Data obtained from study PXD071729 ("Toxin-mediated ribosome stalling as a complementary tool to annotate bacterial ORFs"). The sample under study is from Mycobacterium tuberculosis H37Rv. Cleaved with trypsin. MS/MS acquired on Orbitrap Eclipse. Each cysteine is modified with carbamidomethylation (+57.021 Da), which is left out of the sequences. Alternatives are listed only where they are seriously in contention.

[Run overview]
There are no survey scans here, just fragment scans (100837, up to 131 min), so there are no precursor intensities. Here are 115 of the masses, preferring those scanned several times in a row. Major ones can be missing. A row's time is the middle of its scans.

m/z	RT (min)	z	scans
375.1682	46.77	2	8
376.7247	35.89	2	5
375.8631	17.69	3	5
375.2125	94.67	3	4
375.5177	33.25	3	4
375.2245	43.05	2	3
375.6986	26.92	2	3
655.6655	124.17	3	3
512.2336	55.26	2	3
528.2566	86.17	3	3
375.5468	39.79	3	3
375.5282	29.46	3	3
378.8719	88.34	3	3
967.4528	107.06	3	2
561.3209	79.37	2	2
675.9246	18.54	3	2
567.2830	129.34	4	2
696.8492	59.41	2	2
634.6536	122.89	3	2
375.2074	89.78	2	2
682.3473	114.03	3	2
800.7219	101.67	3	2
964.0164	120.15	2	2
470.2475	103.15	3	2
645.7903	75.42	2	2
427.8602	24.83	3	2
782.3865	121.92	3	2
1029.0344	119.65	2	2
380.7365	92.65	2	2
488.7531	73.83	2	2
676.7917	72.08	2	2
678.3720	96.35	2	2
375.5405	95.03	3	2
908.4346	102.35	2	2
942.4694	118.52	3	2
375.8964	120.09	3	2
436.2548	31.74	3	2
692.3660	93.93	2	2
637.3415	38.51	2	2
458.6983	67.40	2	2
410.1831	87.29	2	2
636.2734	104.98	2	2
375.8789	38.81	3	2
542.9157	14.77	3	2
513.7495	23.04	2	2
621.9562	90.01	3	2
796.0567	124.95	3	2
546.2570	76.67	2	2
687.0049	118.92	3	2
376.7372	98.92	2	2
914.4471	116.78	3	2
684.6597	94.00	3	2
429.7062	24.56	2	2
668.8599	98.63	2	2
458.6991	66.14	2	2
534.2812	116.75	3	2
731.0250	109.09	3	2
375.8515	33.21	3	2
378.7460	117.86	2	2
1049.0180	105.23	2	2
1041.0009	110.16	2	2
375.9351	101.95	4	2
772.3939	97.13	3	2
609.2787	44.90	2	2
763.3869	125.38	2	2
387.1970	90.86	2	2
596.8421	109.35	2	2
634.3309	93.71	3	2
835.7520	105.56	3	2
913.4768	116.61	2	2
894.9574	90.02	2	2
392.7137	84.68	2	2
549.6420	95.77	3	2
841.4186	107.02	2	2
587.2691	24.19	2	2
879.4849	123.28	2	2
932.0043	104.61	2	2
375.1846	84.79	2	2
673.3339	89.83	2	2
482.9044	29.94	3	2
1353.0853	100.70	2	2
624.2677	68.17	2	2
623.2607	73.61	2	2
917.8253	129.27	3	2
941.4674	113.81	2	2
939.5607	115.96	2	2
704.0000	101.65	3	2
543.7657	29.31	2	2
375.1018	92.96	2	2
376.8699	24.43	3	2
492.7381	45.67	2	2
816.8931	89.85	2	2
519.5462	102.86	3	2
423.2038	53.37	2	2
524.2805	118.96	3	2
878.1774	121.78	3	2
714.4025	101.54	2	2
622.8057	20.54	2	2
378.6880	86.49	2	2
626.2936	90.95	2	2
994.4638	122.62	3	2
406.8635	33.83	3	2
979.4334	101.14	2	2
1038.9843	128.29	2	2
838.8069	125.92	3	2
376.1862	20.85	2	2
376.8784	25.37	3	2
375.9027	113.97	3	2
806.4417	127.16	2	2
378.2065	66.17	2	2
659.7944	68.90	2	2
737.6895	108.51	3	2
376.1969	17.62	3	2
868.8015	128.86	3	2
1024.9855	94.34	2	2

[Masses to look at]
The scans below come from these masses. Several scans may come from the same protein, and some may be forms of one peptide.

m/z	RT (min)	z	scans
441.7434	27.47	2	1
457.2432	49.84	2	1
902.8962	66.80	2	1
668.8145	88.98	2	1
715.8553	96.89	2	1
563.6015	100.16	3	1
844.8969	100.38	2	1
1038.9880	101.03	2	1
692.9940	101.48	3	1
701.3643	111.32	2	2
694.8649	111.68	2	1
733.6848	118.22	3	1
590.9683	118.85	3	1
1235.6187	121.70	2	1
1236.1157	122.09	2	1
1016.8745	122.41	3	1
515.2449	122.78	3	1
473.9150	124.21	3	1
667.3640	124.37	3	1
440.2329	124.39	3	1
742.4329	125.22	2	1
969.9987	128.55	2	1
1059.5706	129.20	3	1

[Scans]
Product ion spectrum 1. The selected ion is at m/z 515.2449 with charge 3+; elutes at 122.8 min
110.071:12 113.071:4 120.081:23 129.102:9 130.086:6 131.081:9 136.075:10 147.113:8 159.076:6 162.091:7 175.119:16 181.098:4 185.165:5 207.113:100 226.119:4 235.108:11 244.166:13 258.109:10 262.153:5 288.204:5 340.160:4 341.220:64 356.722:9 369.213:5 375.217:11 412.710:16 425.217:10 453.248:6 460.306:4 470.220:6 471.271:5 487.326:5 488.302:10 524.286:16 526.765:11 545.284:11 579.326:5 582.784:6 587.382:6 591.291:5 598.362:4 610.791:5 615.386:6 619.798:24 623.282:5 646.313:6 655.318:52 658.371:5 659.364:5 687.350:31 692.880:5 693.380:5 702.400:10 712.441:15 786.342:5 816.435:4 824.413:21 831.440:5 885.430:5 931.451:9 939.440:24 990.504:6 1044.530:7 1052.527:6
Call: SFAGELDHYVYSR
Conf.: confident
Close rivals: -
From: O-succinylhomoserine sulfhydrylase (metZ, P9WGB5)
Peak annotations:
mz,ion
110.071,imm. H
120.081,imm. F
136.075,imm. Y
175.119,y1
207.113,a2
235.108,b2
258.109,AGE internal
262.153,y2
412.710,y6++
425.217,y3
470.220,y7++
524.286,y4
526.765,y8++
591.291,y9++
610.791,y10-H2O++
619.798,y10++
646.313,y11-H2O++
655.318,y11++
687.350,y5
824.413,y6
939.440,y7
1052.527,y8

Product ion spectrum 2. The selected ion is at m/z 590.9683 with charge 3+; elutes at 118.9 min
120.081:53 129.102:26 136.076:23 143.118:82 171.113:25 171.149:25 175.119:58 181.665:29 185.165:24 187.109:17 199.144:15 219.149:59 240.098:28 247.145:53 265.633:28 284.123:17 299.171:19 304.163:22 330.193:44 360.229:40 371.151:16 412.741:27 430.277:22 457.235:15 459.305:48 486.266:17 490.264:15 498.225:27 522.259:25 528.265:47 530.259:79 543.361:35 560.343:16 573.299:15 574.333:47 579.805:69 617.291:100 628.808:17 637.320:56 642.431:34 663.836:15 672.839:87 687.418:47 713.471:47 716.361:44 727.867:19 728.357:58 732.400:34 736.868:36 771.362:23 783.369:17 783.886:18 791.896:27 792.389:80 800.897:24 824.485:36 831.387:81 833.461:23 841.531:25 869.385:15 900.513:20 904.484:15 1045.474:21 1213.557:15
Call: AVQQADGSW[+3.9949]HIDGVKR
Conf.: probable
Close rivals: -
From: Broad-specificity linear acyl-CoA dehydrogenase FadE5 (fadE5, O53666)
Peak annotations:
mz,ion
143.118,a2
171.113,b2
175.119,y1
299.171,b3
412.741,y7++
459.305,y4
574.333,y5
579.805,y10++
628.808,y11-NH3++
637.320,y11++
663.836,y12-H2O++
672.839,y12++
687.418,y6
727.867,y13-H2O++
728.357,y13-NH3++
736.868,y13++
791.896,y14-H2O++
792.389,y14-NH3++
800.897,y14++

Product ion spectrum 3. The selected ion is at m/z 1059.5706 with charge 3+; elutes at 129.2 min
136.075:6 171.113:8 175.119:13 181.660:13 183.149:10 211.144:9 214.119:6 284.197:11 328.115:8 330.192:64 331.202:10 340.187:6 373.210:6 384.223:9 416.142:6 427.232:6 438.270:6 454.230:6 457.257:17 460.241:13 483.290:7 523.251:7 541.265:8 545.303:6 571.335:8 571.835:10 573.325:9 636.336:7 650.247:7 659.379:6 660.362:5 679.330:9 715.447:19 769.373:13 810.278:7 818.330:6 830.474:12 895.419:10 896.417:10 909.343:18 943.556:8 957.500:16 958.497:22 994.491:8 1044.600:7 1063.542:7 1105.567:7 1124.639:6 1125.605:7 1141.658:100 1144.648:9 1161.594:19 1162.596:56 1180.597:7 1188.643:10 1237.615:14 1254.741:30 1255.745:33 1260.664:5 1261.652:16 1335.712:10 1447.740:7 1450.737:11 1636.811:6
Call: KGYVSTAVEAGVPIVPAVSIGGQESQLYLSR as its M+1 isotope
Conf.: possible
Close rivals: -
From: Phospholipid/glycerol acyltransferase domain-containing protein (Rv1428c, O06830), if the peptide is right
Peak annotations:
mz,ion
136.075,imm. Y
175.119,y1
636.336,b6
1063.542,b11
1105.567,y9-H2O
1180.597,y10
1237.615,y11

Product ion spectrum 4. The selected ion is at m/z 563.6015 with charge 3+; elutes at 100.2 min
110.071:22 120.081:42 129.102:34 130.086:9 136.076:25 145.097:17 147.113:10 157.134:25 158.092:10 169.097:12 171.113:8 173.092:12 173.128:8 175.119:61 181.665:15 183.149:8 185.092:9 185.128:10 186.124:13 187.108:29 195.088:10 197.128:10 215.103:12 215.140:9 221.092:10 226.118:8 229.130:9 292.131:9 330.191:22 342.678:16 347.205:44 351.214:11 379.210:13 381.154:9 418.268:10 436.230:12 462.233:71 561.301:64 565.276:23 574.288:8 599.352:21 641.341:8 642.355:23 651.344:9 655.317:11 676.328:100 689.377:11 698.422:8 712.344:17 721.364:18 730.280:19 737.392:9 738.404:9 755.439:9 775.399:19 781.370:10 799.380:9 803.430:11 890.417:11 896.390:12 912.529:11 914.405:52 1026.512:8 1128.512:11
Call: ALGHGEFSDVDVDTAR
Conf.: confident
Close rivals: -
From: Broad-specificity linear acyl-CoA dehydrogenase FadE5 (fadE5, O53666)
Peak annotations:
mz,ion
110.071,imm. H
120.081,imm. F
145.097,TA-CO internal
157.134,a2
158.092,y1-NH3
171.113,LG internal
173.092,TA internal
175.119,y1
185.128,b2
187.108,DV-CO internal
195.088,GH internal
215.103,DV internal
229.130,y2-NH3
347.205,y3
351.214,a4
379.210,b4
381.154,GHGE internal
436.230,b5
462.233,y4
561.301,y5
565.276,b6
676.328,y6
712.344,b7
775.399,y7
781.370,b8-H2O
799.380,b8
890.417,y8
896.390,b9-H2O
914.405,b9
1128.512,b11

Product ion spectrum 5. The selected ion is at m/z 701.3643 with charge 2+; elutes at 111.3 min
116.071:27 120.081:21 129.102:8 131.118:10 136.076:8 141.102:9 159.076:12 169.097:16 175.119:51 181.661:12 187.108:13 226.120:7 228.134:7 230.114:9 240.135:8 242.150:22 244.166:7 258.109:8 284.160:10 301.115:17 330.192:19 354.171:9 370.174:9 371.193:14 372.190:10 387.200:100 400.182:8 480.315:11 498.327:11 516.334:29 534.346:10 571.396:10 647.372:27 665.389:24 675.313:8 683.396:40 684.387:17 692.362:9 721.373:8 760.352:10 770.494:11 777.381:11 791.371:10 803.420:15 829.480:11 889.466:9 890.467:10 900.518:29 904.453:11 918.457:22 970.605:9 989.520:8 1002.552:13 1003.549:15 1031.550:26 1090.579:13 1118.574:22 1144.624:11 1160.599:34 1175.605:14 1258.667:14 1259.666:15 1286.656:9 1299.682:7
Call: QELIDSLEEAVR
Conf.: probable
Close rivals: -
From: Uncharacterized protein Rv2629 (Rv2629, P9WL63)
Peak annotations:
mz,ion
175.119,y1
230.114,a2
258.109,b2
354.171,b3-NH3
371.193,b3
692.362,precursor-H2O++
803.420,y7
918.457,y8
1031.550,y9
1144.624,y10
Probable co-eluting peptide: LQEMAEELAVLR, charge 2, m/z 701.37; its peaks: b2 242.150, y5 571.396, y7 829.480, y8 900.518, y10 1160.599

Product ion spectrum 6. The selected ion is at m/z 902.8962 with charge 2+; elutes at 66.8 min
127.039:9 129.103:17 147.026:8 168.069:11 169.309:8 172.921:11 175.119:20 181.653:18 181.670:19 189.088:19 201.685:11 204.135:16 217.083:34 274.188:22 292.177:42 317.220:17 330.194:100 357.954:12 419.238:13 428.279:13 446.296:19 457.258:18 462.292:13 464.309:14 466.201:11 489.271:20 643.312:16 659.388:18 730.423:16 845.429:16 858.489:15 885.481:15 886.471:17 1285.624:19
Call: SETDSPGNGDDAGIGDIGK
Conf.: probable
Close rivals: -
From: Phospholipid/glycerol acyltransferase domain-containing protein (Rv1428c, O06830)
Peak annotations:
mz,ion
129.103,y1-H2O
189.088,a2
204.135,y2
217.083,b2
317.220,y3
489.271,y5
643.312,y14++
659.388,y7
730.423,y8
845.429,y9
1285.624,y14

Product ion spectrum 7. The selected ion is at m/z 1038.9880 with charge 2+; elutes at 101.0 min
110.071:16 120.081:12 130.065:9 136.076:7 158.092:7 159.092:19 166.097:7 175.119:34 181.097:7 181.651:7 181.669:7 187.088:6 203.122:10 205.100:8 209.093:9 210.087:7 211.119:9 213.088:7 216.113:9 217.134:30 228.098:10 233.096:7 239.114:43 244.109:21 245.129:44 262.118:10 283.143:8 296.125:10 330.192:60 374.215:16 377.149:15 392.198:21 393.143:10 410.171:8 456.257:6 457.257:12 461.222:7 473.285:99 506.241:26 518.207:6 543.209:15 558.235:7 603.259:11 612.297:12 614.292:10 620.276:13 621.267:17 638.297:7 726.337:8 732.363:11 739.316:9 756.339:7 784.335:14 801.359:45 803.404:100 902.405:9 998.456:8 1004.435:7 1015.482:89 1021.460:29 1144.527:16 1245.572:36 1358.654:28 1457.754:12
Call: GWGSTMVLTEPDAGSDVGAAR
Conf.: confident
Close rivals: -
From: Broad-specificity linear acyl-CoA dehydrogenase FadE5 (fadE5, O53666)
Peak annotations:
mz,ion
158.092,y1-NH3
159.092,imm. W
175.119,y1
205.100,TM-CO internal
213.088,PD internal
216.113,a2
233.096,TM internal
244.109,b2
374.215,y4
377.149,GSTM internal
456.257,y5-NH3
473.285,y5
543.209,PDAGSD internal
614.292,y13-H2O++
732.363,y8
803.404,y9
998.456,y11-NH3
1015.482,y11
1144.527,y12
1245.572,y13
1358.654,y14

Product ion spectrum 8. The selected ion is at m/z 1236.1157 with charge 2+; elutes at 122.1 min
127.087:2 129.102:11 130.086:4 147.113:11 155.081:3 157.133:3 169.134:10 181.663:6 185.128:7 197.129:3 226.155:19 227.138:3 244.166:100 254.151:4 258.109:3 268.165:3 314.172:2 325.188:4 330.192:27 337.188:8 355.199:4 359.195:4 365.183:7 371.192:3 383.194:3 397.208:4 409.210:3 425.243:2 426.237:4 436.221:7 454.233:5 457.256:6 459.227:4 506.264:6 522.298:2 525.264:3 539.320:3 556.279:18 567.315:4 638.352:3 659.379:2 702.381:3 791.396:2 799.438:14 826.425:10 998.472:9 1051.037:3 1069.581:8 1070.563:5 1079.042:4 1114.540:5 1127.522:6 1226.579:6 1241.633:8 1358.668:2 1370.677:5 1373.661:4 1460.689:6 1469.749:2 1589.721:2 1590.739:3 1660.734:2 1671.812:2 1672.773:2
Call: LAEGPVAESFVEGDRNPPVFDPK as its M+1 isotope
Conf.: confident
Close rivals: -
From: Broad-specificity linear acyl-CoA dehydrogenase FadE5 (fadE5, O53666)
Peak annotations:
mz,ion
127.087,GP-CO internal
129.102,y1-H2O
130.086,y1-NH3
147.113,y1
155.081,GP internal
157.133,a2
169.134,PV-CO internal
185.128,b2
197.129,PV internal
226.155,y2-H2O
227.138,y2-NH3
244.166,y2
254.151,GPV internal
258.109,AEG internal
268.165,PVA internal
314.172,b3
325.188,GPVA internal
359.195,y3
371.192,b4
383.194,EGPV internal
397.208,PVAE internal
459.227,PVFD internal
506.264,y4
539.320,a6
556.279,PPVFD internal
567.315,b6
638.352,b7
702.381,y6
799.438,y7
1069.581,y9
1079.042,y20++
1241.633,y11
1370.677,y12
1469.749,y13
1671.812,b16

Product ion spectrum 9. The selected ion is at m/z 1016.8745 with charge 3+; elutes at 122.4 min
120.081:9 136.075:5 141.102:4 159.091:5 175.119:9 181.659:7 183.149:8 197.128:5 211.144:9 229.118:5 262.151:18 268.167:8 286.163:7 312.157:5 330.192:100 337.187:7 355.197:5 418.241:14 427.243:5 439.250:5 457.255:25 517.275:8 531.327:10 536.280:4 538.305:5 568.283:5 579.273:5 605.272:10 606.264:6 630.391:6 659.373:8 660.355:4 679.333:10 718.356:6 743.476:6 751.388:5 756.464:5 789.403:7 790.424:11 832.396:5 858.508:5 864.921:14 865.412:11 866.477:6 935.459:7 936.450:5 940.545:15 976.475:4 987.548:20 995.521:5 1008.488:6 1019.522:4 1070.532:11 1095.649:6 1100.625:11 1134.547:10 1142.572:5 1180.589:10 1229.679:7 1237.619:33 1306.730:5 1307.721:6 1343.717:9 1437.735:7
Call: GYVSTAVEAGVPIVPAVSIGGQESQLYLSR as its M+1 isotope
Conf.: probable
Close rivals: -
From: Phospholipid/glycerol acyltransferase domain-containing protein (Rv1428c, O06830)
Peak annotations:
mz,ion
136.075,imm. Y
175.119,y1
262.151,y2
538.305,y4
579.273,b6
866.477,y7
935.459,b10
995.521,y8
1180.589,y10
1237.619,y11
1343.717,b14
1437.735,y13

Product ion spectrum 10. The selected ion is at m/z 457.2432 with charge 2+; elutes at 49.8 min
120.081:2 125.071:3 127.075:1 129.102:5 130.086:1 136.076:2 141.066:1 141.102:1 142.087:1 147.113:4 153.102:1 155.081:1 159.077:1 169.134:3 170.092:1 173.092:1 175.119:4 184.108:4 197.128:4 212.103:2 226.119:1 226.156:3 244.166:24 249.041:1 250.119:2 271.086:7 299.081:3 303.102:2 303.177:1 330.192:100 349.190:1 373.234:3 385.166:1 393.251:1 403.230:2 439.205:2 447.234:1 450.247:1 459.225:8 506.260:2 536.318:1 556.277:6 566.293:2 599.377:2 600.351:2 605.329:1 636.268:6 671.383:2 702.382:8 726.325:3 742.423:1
Call: NPPVFDPK
Conf.: confident
Close rivals: -
From: Broad-specificity linear acyl-CoA dehydrogenase FadE5 (fadE5, O53666)
Peak annotations:
mz,ion
120.081,imm. F
129.102,y1-H2O
130.086,y1-NH3
147.113,y1
184.108,a2
212.103,b2
226.156,y2-H2O
244.166,y2
506.260,y4
605.329,y5
702.382,y6

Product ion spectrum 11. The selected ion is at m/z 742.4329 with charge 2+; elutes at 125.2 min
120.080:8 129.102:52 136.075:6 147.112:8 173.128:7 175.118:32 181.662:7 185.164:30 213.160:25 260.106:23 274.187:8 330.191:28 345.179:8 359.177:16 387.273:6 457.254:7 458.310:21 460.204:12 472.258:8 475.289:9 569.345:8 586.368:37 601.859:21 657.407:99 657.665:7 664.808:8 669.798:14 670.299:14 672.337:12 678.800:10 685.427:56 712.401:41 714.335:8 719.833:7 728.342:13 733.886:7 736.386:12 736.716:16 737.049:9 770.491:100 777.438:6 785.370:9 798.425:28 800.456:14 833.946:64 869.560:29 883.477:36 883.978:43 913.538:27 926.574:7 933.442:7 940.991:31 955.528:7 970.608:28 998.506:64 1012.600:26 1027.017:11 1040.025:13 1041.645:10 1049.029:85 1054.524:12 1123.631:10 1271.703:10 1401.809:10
Call: IVMQVLDPINLTK
Conf.: confident
Close rivals: -
From: Phospholipid/glycerol acyltransferase domain-containing protein (Rv1428c, O06830)
Peak annotations:
mz,ion
129.102,y1-H2O
147.112,y1
185.164,a2
213.160,b2
472.258,b4
475.289,y4
685.427,y6
800.456,y7
913.538,y8
1012.600,y9
1123.631,b10
1271.703,y11

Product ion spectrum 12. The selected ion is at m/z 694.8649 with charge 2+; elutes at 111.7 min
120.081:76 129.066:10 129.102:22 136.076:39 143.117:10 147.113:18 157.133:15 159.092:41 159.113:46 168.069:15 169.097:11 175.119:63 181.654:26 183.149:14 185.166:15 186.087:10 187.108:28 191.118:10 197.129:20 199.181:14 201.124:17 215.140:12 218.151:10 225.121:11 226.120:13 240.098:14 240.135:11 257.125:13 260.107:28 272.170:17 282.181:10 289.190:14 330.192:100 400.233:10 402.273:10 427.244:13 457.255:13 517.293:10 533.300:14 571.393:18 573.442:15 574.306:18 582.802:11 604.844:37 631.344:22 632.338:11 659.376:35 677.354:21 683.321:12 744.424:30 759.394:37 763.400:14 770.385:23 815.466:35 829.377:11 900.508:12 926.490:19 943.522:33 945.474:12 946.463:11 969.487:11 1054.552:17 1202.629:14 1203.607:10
Call: SVMQQALNDLAAK
Conf.: confident
Close rivals: -
From: Phospholipid/glycerol acyltransferase domain-containing protein (Rv1428c, O06830)
Peak annotations:
mz,ion
129.102,y1-H2O
147.113,y1
159.113,a2
169.097,b2-H2O
187.108,b2
201.124,y2-NH3
218.151,y2
289.190,y3
402.273,y4
517.293,y5
631.344,y6
744.424,y7
815.466,y8
926.490,y9-NH3
943.522,y9
1054.552,y10-NH3
1202.629,y11

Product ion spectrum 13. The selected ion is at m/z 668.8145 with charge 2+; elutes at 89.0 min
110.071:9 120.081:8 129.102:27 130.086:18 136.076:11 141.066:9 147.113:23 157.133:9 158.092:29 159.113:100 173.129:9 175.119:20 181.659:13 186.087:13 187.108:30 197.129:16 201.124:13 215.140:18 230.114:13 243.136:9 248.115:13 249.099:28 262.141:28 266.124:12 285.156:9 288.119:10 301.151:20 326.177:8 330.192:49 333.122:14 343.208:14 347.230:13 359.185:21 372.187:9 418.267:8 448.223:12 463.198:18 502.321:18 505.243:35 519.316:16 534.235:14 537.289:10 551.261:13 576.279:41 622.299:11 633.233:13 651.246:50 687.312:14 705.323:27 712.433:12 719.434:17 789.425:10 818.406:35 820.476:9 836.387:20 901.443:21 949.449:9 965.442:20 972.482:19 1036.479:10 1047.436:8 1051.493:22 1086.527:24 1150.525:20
Call: SVNAM[+15.9949]LEAGWDK
Conf.: confident
Close rivals: -
From: Broad-specificity linear acyl-CoA dehydrogenase FadE5 (fadE5, O53666)
Peak annotations:
mz,ion
129.102,y1-H2O
130.086,y1-NH3
147.113,y1
159.113,a2
187.108,b2
262.141,y2
285.156,VNA internal
301.151,b3
333.122,NAM[+15.9949] internal
372.187,b4
448.223,y3
505.243,y4
576.279,y5
687.312,y6-H2O
705.323,y6
818.406,y7
901.443,y8-CH4SO
965.442,y8
972.482,y9-CH4SO
1036.479,y9
1086.527,y10-CH4SO
1150.525,y10
Probable co-eluting peptide: QHVDAADDDGGTTSITATVK, charge 3, m/z 667.98; its peaks: b2 266.124, y3 347.230, y4 418.267, y5 519.316, b5 551.261, b6 622.299, y7 719.434, y8 820.476

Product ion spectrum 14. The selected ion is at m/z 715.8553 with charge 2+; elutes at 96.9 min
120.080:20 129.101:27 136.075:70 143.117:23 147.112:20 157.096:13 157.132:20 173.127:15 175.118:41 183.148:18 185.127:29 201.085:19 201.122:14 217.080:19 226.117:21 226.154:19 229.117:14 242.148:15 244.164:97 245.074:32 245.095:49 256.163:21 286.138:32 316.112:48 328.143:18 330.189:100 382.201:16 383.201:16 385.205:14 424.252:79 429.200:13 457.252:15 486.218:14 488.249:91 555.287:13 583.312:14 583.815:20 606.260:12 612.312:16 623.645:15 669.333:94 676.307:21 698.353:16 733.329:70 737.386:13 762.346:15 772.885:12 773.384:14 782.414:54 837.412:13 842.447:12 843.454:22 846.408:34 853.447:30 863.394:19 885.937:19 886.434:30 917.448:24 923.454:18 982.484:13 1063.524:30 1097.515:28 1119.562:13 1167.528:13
Call: VGIDEALGGMPM[+15.9949]PK
Conf.: confident
Close rivals: -
From: Broad-specificity linear acyl-CoA dehydrogenase FadE5 (fadE5, O53666)
Peak annotations:
mz,ion
129.101,a2
147.112,y1
157.096,b2
226.154,y2-H2O
242.148,ALG internal
244.164,y2
286.138,GID internal
316.112,DEA internal
385.205,b4
424.252,y4-CH4SO
488.249,y4
555.287,y5-CH4SO
612.312,y6-CH4SO
669.333,y7-CH4SO
676.307,y6
733.329,y7
737.386,b8-H2O
782.414,y8-CH4SO
846.408,y8
853.447,y9-CH4SO
917.448,y9
1097.515,y11-CH4SO

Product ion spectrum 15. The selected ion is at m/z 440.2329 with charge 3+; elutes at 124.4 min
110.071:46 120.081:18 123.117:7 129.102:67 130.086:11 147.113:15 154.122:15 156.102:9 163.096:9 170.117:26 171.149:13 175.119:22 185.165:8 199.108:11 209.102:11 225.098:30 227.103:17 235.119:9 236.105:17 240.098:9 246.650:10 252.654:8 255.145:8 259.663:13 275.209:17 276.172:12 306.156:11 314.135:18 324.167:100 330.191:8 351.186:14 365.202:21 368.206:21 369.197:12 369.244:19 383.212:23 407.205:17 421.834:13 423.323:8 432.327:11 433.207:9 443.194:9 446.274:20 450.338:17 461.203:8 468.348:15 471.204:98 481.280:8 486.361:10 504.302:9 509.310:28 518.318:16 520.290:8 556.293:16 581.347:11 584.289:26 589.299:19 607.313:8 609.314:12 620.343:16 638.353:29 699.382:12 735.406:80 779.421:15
Call: HSVM[+15.9949]LPESFKK
Conf.: confident
Close rivals: -
From: Broad-specificity linear acyl-CoA dehydrogenase FadE5 (fadE5, O53666)
Peak annotations:
mz,ion
110.071,imm. H
120.081,imm. F
129.102,y1-H2O
130.086,y1-NH3
147.113,y1
225.098,b2
227.103,b4-H2O++
236.105,b4++
275.209,y2
276.172,FK internal
306.156,b3-H2O
314.135,PES internal
324.167,b3
368.206,y6++
407.205,b4-CH4SO
461.203,PESF internal
471.204,b4
509.310,y4
520.290,b5-CH4SO
556.293,a5
584.289,b5
589.299,PESFK internal
620.343,y5-H2O
638.353,y5
735.406,y6

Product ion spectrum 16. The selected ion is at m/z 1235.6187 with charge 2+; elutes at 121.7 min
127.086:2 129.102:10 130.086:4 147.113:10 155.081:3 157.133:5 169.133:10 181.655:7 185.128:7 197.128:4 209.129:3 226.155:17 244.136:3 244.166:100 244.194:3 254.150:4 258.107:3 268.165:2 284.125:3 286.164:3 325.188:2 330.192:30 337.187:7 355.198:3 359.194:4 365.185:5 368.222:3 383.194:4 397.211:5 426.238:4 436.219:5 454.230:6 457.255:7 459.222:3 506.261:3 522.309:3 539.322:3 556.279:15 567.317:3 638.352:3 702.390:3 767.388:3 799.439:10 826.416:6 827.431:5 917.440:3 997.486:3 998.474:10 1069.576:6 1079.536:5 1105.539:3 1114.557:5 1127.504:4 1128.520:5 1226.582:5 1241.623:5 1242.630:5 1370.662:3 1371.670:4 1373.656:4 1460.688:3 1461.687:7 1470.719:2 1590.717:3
Relative to scan 10, the neutral mass is about 1556.75 Da heavier. The peaks in common include scan 10's y1, y2, y4 and y6.
Call: LAEGPVAESFVEGDRNPPVFDPK
Conf.: confident
Close rivals: -
From: Broad-specificity linear acyl-CoA dehydrogenase FadE5 (fadE5, O53666)
Peak annotations:
mz,ion
129.102,y1-H2O
130.086,y1-NH3
147.113,y1
157.133,a2
185.128,b2
226.155,y2-H2O
244.166,y2
254.150,GPV internal
258.107,AEG internal
268.165,PVA internal
284.125,EGP internal
325.188,GPVA internal
359.194,y3
383.194,EGPV internal
397.211,PVAE internal
459.222,PVFD internal
506.261,y4
539.322,a6
556.279,PPVFD internal
567.317,b6
638.352,b7
702.390,y6
767.388,b8
799.439,y7
1069.576,y9
1105.539,b21-NH3++
1241.623,y11
1242.630,y11 13C
1370.662,y12
1371.670,y12 13C

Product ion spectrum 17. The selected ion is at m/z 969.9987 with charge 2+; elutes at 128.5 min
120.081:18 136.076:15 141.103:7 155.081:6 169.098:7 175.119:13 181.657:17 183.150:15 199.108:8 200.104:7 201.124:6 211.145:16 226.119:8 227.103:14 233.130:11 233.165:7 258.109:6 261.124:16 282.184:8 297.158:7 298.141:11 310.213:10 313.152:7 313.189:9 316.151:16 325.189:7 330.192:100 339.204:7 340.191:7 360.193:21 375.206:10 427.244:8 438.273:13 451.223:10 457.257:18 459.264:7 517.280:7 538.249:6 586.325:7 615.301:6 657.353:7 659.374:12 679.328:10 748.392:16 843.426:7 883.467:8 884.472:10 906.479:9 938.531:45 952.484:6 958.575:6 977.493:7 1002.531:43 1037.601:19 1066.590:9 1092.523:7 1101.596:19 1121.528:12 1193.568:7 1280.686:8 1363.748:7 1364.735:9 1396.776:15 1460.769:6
Call: LSDYPYVVPLIDLEM[+15.9949]R
Conf.: probable
Close rivals: -
From: Uncharacterized protein Rv2629 (Rv2629, P9WL63)
Peak annotations:
mz,ion
136.076,imm. Y
175.119,y1
201.124,b2
298.141,b3-H2O
316.151,b3
938.531,y8-CH4SO
1002.531,y8
1037.601,y9-CH4SO
1101.596,y9
1363.748,y11
1460.769,y12

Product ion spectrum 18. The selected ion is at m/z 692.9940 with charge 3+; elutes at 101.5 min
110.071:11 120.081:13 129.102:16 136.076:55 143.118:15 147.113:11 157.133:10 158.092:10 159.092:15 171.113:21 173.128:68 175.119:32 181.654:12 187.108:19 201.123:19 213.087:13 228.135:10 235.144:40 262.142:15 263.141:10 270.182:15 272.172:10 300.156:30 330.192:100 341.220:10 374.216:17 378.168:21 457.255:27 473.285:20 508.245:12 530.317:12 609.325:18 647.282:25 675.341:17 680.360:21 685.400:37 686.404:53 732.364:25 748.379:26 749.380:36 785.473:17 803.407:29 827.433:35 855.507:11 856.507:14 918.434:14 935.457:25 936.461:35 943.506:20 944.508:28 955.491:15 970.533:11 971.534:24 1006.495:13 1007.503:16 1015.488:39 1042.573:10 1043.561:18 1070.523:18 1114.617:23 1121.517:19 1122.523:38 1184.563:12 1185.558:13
Same neutral mass as scan 7, in a different charge state and at about the same time. Recurring here: that scan's y1, y4, y5, y8, y9 and y11.
Call: GWGSTMVLTEPDAGSDVGAAR
Conf.: probable
Close rivals: -
From: Broad-specificity linear acyl-CoA dehydrogenase FadE5 (fadE5, O53666)
Peak annotations:
mz,ion
158.092,y1-NH3
159.092,imm. W
175.119,y1
374.216,y4
473.285,y5
508.245,y11++
675.341,y7
732.364,y8
803.407,y9
918.434,y10
1015.488,y11

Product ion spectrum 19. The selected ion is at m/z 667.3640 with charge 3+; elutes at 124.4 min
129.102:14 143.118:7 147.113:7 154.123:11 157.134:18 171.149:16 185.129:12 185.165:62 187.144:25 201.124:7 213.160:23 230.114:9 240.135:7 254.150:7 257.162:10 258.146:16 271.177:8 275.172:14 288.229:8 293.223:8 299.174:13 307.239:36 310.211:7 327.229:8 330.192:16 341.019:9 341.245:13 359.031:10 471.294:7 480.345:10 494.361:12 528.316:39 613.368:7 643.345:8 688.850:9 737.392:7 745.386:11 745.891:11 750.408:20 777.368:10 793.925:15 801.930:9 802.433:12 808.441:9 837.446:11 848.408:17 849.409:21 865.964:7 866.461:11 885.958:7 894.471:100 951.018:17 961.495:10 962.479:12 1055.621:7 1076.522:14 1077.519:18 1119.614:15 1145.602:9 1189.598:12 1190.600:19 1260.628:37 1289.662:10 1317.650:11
Call: VLGGAILGDREYIDGPVQK
Conf.: confident
Close rivals: -
From: O-succinylhomoserine sulfhydrylase (metZ, P9WGB5)
Peak annotations:
mz,ion
129.102,y1-H2O
147.113,y1
185.165,a2
213.160,b2
254.150,GPV internal
257.162,y2-H2O
258.146,y2-NH3
275.172,y2
299.174,LGGA internal
471.294,y4
528.316,y5
643.345,y6
688.850,y12++
745.386,y13++
745.891,y13++ 13C
801.930,y14++
802.433,y14++ 13C
837.446,y15++
865.964,y16++
866.461,y16++ 13C
885.958,y17-NH3++
894.471,y17++
951.018,y18++

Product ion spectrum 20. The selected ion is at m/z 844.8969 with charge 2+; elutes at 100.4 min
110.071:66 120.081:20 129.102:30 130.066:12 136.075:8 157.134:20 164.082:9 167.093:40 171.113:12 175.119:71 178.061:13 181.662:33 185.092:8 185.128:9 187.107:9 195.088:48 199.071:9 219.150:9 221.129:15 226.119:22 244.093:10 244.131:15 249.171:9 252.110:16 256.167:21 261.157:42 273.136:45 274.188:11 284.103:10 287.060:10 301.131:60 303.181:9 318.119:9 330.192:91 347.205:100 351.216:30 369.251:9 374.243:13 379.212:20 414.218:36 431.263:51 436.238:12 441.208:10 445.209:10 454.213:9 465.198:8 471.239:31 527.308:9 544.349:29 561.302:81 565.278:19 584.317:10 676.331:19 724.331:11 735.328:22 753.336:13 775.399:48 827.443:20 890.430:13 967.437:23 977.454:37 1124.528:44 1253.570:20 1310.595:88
The same neutral mass as scan 4, in a different charge state and at about the same time. The peaks in common include that scan's b4, b6, y1, y3, y5, y6, y7 and y8.
Call: ALGHGEFSDVDVDTAR
Conf.: confident
Close rivals: -
From: Broad-specificity linear acyl-CoA dehydrogenase FadE5 (fadE5, O53666)
Peak annotations:
mz,ion
110.071,imm. H
120.081,imm. F
157.134,a2
167.093,GH-CO internal
171.113,LG internal
175.119,y1
185.128,b2
195.088,GH internal
252.110,GHG internal
347.205,y3
351.216,a4
379.212,b4
445.209,y4-NH3
561.302,y5
565.278,b6
676.331,y6
724.331,y13++
775.399,y7
890.430,y8
977.454,y9
1124.528,y10
1253.570,y11
1310.595,y12

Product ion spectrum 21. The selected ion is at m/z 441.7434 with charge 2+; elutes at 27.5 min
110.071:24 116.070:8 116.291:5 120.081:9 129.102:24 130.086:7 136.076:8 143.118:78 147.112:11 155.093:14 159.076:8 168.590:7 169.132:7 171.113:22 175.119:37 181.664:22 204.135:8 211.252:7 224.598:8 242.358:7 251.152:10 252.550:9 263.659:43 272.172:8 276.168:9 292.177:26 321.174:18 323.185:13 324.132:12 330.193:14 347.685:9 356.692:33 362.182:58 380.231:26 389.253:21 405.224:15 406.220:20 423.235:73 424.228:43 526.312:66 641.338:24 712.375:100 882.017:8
Call: AVADHLTR
Conf.: confident
Close rivals: -
From: Uncharacterized protein Rv2629 (Rv2629, P9WL63)
Peak annotations:
mz,ion
110.071,imm. H
143.118,a2
171.113,b2
175.119,y1
251.152,HL internal
263.659,y4++
276.168,y2
321.174,y5++
324.132,ADH internal
347.685,y6-H2O++
356.692,y6++
389.253,y3
406.220,y7++
526.312,y4
641.338,y5
712.375,y6

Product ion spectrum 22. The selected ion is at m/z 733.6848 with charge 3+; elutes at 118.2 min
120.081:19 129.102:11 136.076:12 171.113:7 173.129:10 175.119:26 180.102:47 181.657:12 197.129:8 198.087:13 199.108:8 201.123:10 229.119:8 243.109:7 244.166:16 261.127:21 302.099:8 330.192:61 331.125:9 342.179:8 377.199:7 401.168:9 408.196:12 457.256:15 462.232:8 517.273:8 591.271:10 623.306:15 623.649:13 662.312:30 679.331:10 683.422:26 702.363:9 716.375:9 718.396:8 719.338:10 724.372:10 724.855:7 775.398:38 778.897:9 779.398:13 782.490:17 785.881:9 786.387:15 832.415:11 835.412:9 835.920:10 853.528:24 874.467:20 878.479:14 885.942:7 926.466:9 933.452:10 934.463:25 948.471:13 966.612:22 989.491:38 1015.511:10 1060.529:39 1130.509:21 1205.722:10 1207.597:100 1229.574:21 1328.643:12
Call: GSADPTVNQVVDCHDLLAMR as its M+1 isotope
Conf.: confident
Close rivals: -
From: Probable methanol dehydrogenase transcriptional regulatory protein MoxR3 (moxR3, O53314)
Peak annotations:
mz,ion
175.119,y1
198.087,b3-H2O
331.125,b4
377.199,y3
718.396,y6
785.881,y13++
786.387,y13++ 13C
835.412,y14++
835.920,y14++ 13C
885.942,y15++
934.463,y16++
1130.509,y9
1229.574,y10
1328.643,y11

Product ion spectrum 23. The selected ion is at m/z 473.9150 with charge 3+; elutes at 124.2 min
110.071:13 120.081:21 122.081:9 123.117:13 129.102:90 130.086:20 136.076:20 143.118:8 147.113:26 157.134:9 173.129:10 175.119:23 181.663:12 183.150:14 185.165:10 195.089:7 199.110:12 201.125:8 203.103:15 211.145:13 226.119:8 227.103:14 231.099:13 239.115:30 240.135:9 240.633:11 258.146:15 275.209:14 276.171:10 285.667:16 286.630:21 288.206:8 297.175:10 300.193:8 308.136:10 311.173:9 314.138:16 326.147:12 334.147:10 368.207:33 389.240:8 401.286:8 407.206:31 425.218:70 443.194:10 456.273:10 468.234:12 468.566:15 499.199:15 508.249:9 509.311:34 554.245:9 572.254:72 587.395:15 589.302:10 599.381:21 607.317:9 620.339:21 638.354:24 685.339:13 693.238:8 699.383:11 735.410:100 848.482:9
Relative to scan 15, this peptide measures about 101.05 Da heavier. Recurring here: scan 15's y1, y2, y4, y5, y6 and y6++. Moved by the same mass, divided by the ion's charge: that scan's b2 to 326.147 (b3 here), b3 to 425.218 (b4 here), b4 to 572.254 (b5 here), b4++ to 286.630 (b5++ here), b5 to 685.339 (b6 here).
Call: THSVM[+15.9949]LPESFKK
Conf.: confident
Close rivals: -
From: Broad-specificity linear acyl-CoA dehydrogenase FadE5 (fadE5, O53666)
Peak annotations:
mz,ion
110.071,imm. H
120.081,imm. F
129.102,y1-H2O
130.086,y1-NH3
147.113,y1
183.150,LP-CO internal
199.110,PE-CO internal
211.145,LP internal
227.103,PE internal
239.115,b2
275.209,y2
276.171,FK internal
286.630,b5++
308.136,b3-H2O
314.138,PES internal
326.147,b3
334.147,SVM[+15.9949] internal
368.207,y6++
407.206,b4-H2O
425.218,b4
509.311,y4
554.245,b5-H2O
572.254,b5
589.302,PESFK internal
620.339,y5-H2O
638.354,y5
685.339,b6
735.410,y6

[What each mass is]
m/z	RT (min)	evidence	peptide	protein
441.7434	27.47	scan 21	AVADHLTR	Rv2629
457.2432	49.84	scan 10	NPPVFDPK	fadE5
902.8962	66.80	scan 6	SETDSPGNGDDAGIGDIGK	Phospholipid/glycerol acyltransferase domain-containing protein (O06830)
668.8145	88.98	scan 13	SVNAM[+15.9949]LEAGWDK	fadE5
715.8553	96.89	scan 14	VGIDEALGGMPM[+15.9949]PK	fadE5
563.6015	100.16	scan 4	ALGHGEFSDVDVDTAR	fadE5
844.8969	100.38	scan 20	ALGHGEFSDVDVDTAR	fadE5
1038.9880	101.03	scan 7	GWGSTMVLTEPDAGSDVGAAR	fadE5
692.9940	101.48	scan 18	GWGSTMVLTEPDAGSDVGAAR	fadE5
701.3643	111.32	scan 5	QELIDSLEEAVR	Rv2629
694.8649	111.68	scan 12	SVMQQALNDLAAK	Phospholipid/glycerol acyltransferase domain-containing protein (O06830)
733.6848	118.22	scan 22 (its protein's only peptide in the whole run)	GSADPTVNQVVDCHDLLAMR as its M+1 isotope	moxR3 (rests on one peptide)
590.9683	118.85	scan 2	AVQQADGSW[+3.9949]HIDGVKR	fadE5
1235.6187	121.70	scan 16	LAEGPVAESFVEGDRNPPVFDPK	fadE5
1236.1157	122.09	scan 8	LAEGPVAESFVEGDRNPPVFDPK as its M+1 isotope	fadE5
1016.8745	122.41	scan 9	GYVSTAVEAGVPIVPAVSIGGQESQLYLSR as its M+1 isotope	Phospholipid/glycerol acyltransferase domain-containing protein (O06830)
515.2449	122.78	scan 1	SFAGELDHYVYSR	metZ
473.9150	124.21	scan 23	THSVM[+15.9949]LPESFKK	fadE5
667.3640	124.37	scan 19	VLGGAILGDREYIDGPVQK	metZ
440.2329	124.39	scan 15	HSVM[+15.9949]LPESFKK	fadE5
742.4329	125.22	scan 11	IVMQVLDPINLTK	Phospholipid/glycerol acyltransferase domain-containing protein (O06830)
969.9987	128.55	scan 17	LSDYPYVVPLIDLEM[+15.9949]R	Rv2629
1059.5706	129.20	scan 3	KGYVSTAVEAGVPIVPAVSIGGQESQLYLSR as its M+1 isotope (uncertain)	Phospholipid/glycerol acyltransferase domain-containing protein (O06830), if the peptide is right

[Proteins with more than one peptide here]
- Scans 1 and 19: 2 peptides of O-succinylhomoserine sulfhydrylase (metZ, P9WGB5). These scans cover residues 57-69 and 227-245 of its 406 residues.
- Scans 2, 4, 7, 8, 10, 13, 14, 15, 16, 18, 20 and 23: 9 peptides of Broad-specificity linear acyl-CoA dehydrogenase FadE5 (fadE5, O53666). These scans cover residues 24-39, 48-108, 157-177 and 180-195 of its 611 residues.
- Scans 5, 17 and 21: 3 peptides of Uncharacterized protein Rv2629 (Rv2629, P9WL63). These scans cover residues 52-63, 100-115 and 179-186 of its 374 residues.
- Scans 6, 9, 11 and 12: 4 peptides of Phospholipid/glycerol acyltransferase domain-containing protein (Rv1428c, O06830). These scans cover residues 2-20, 155-184, 227-239 and 256-268 of its 275 residues. Scan 3 may belong here too.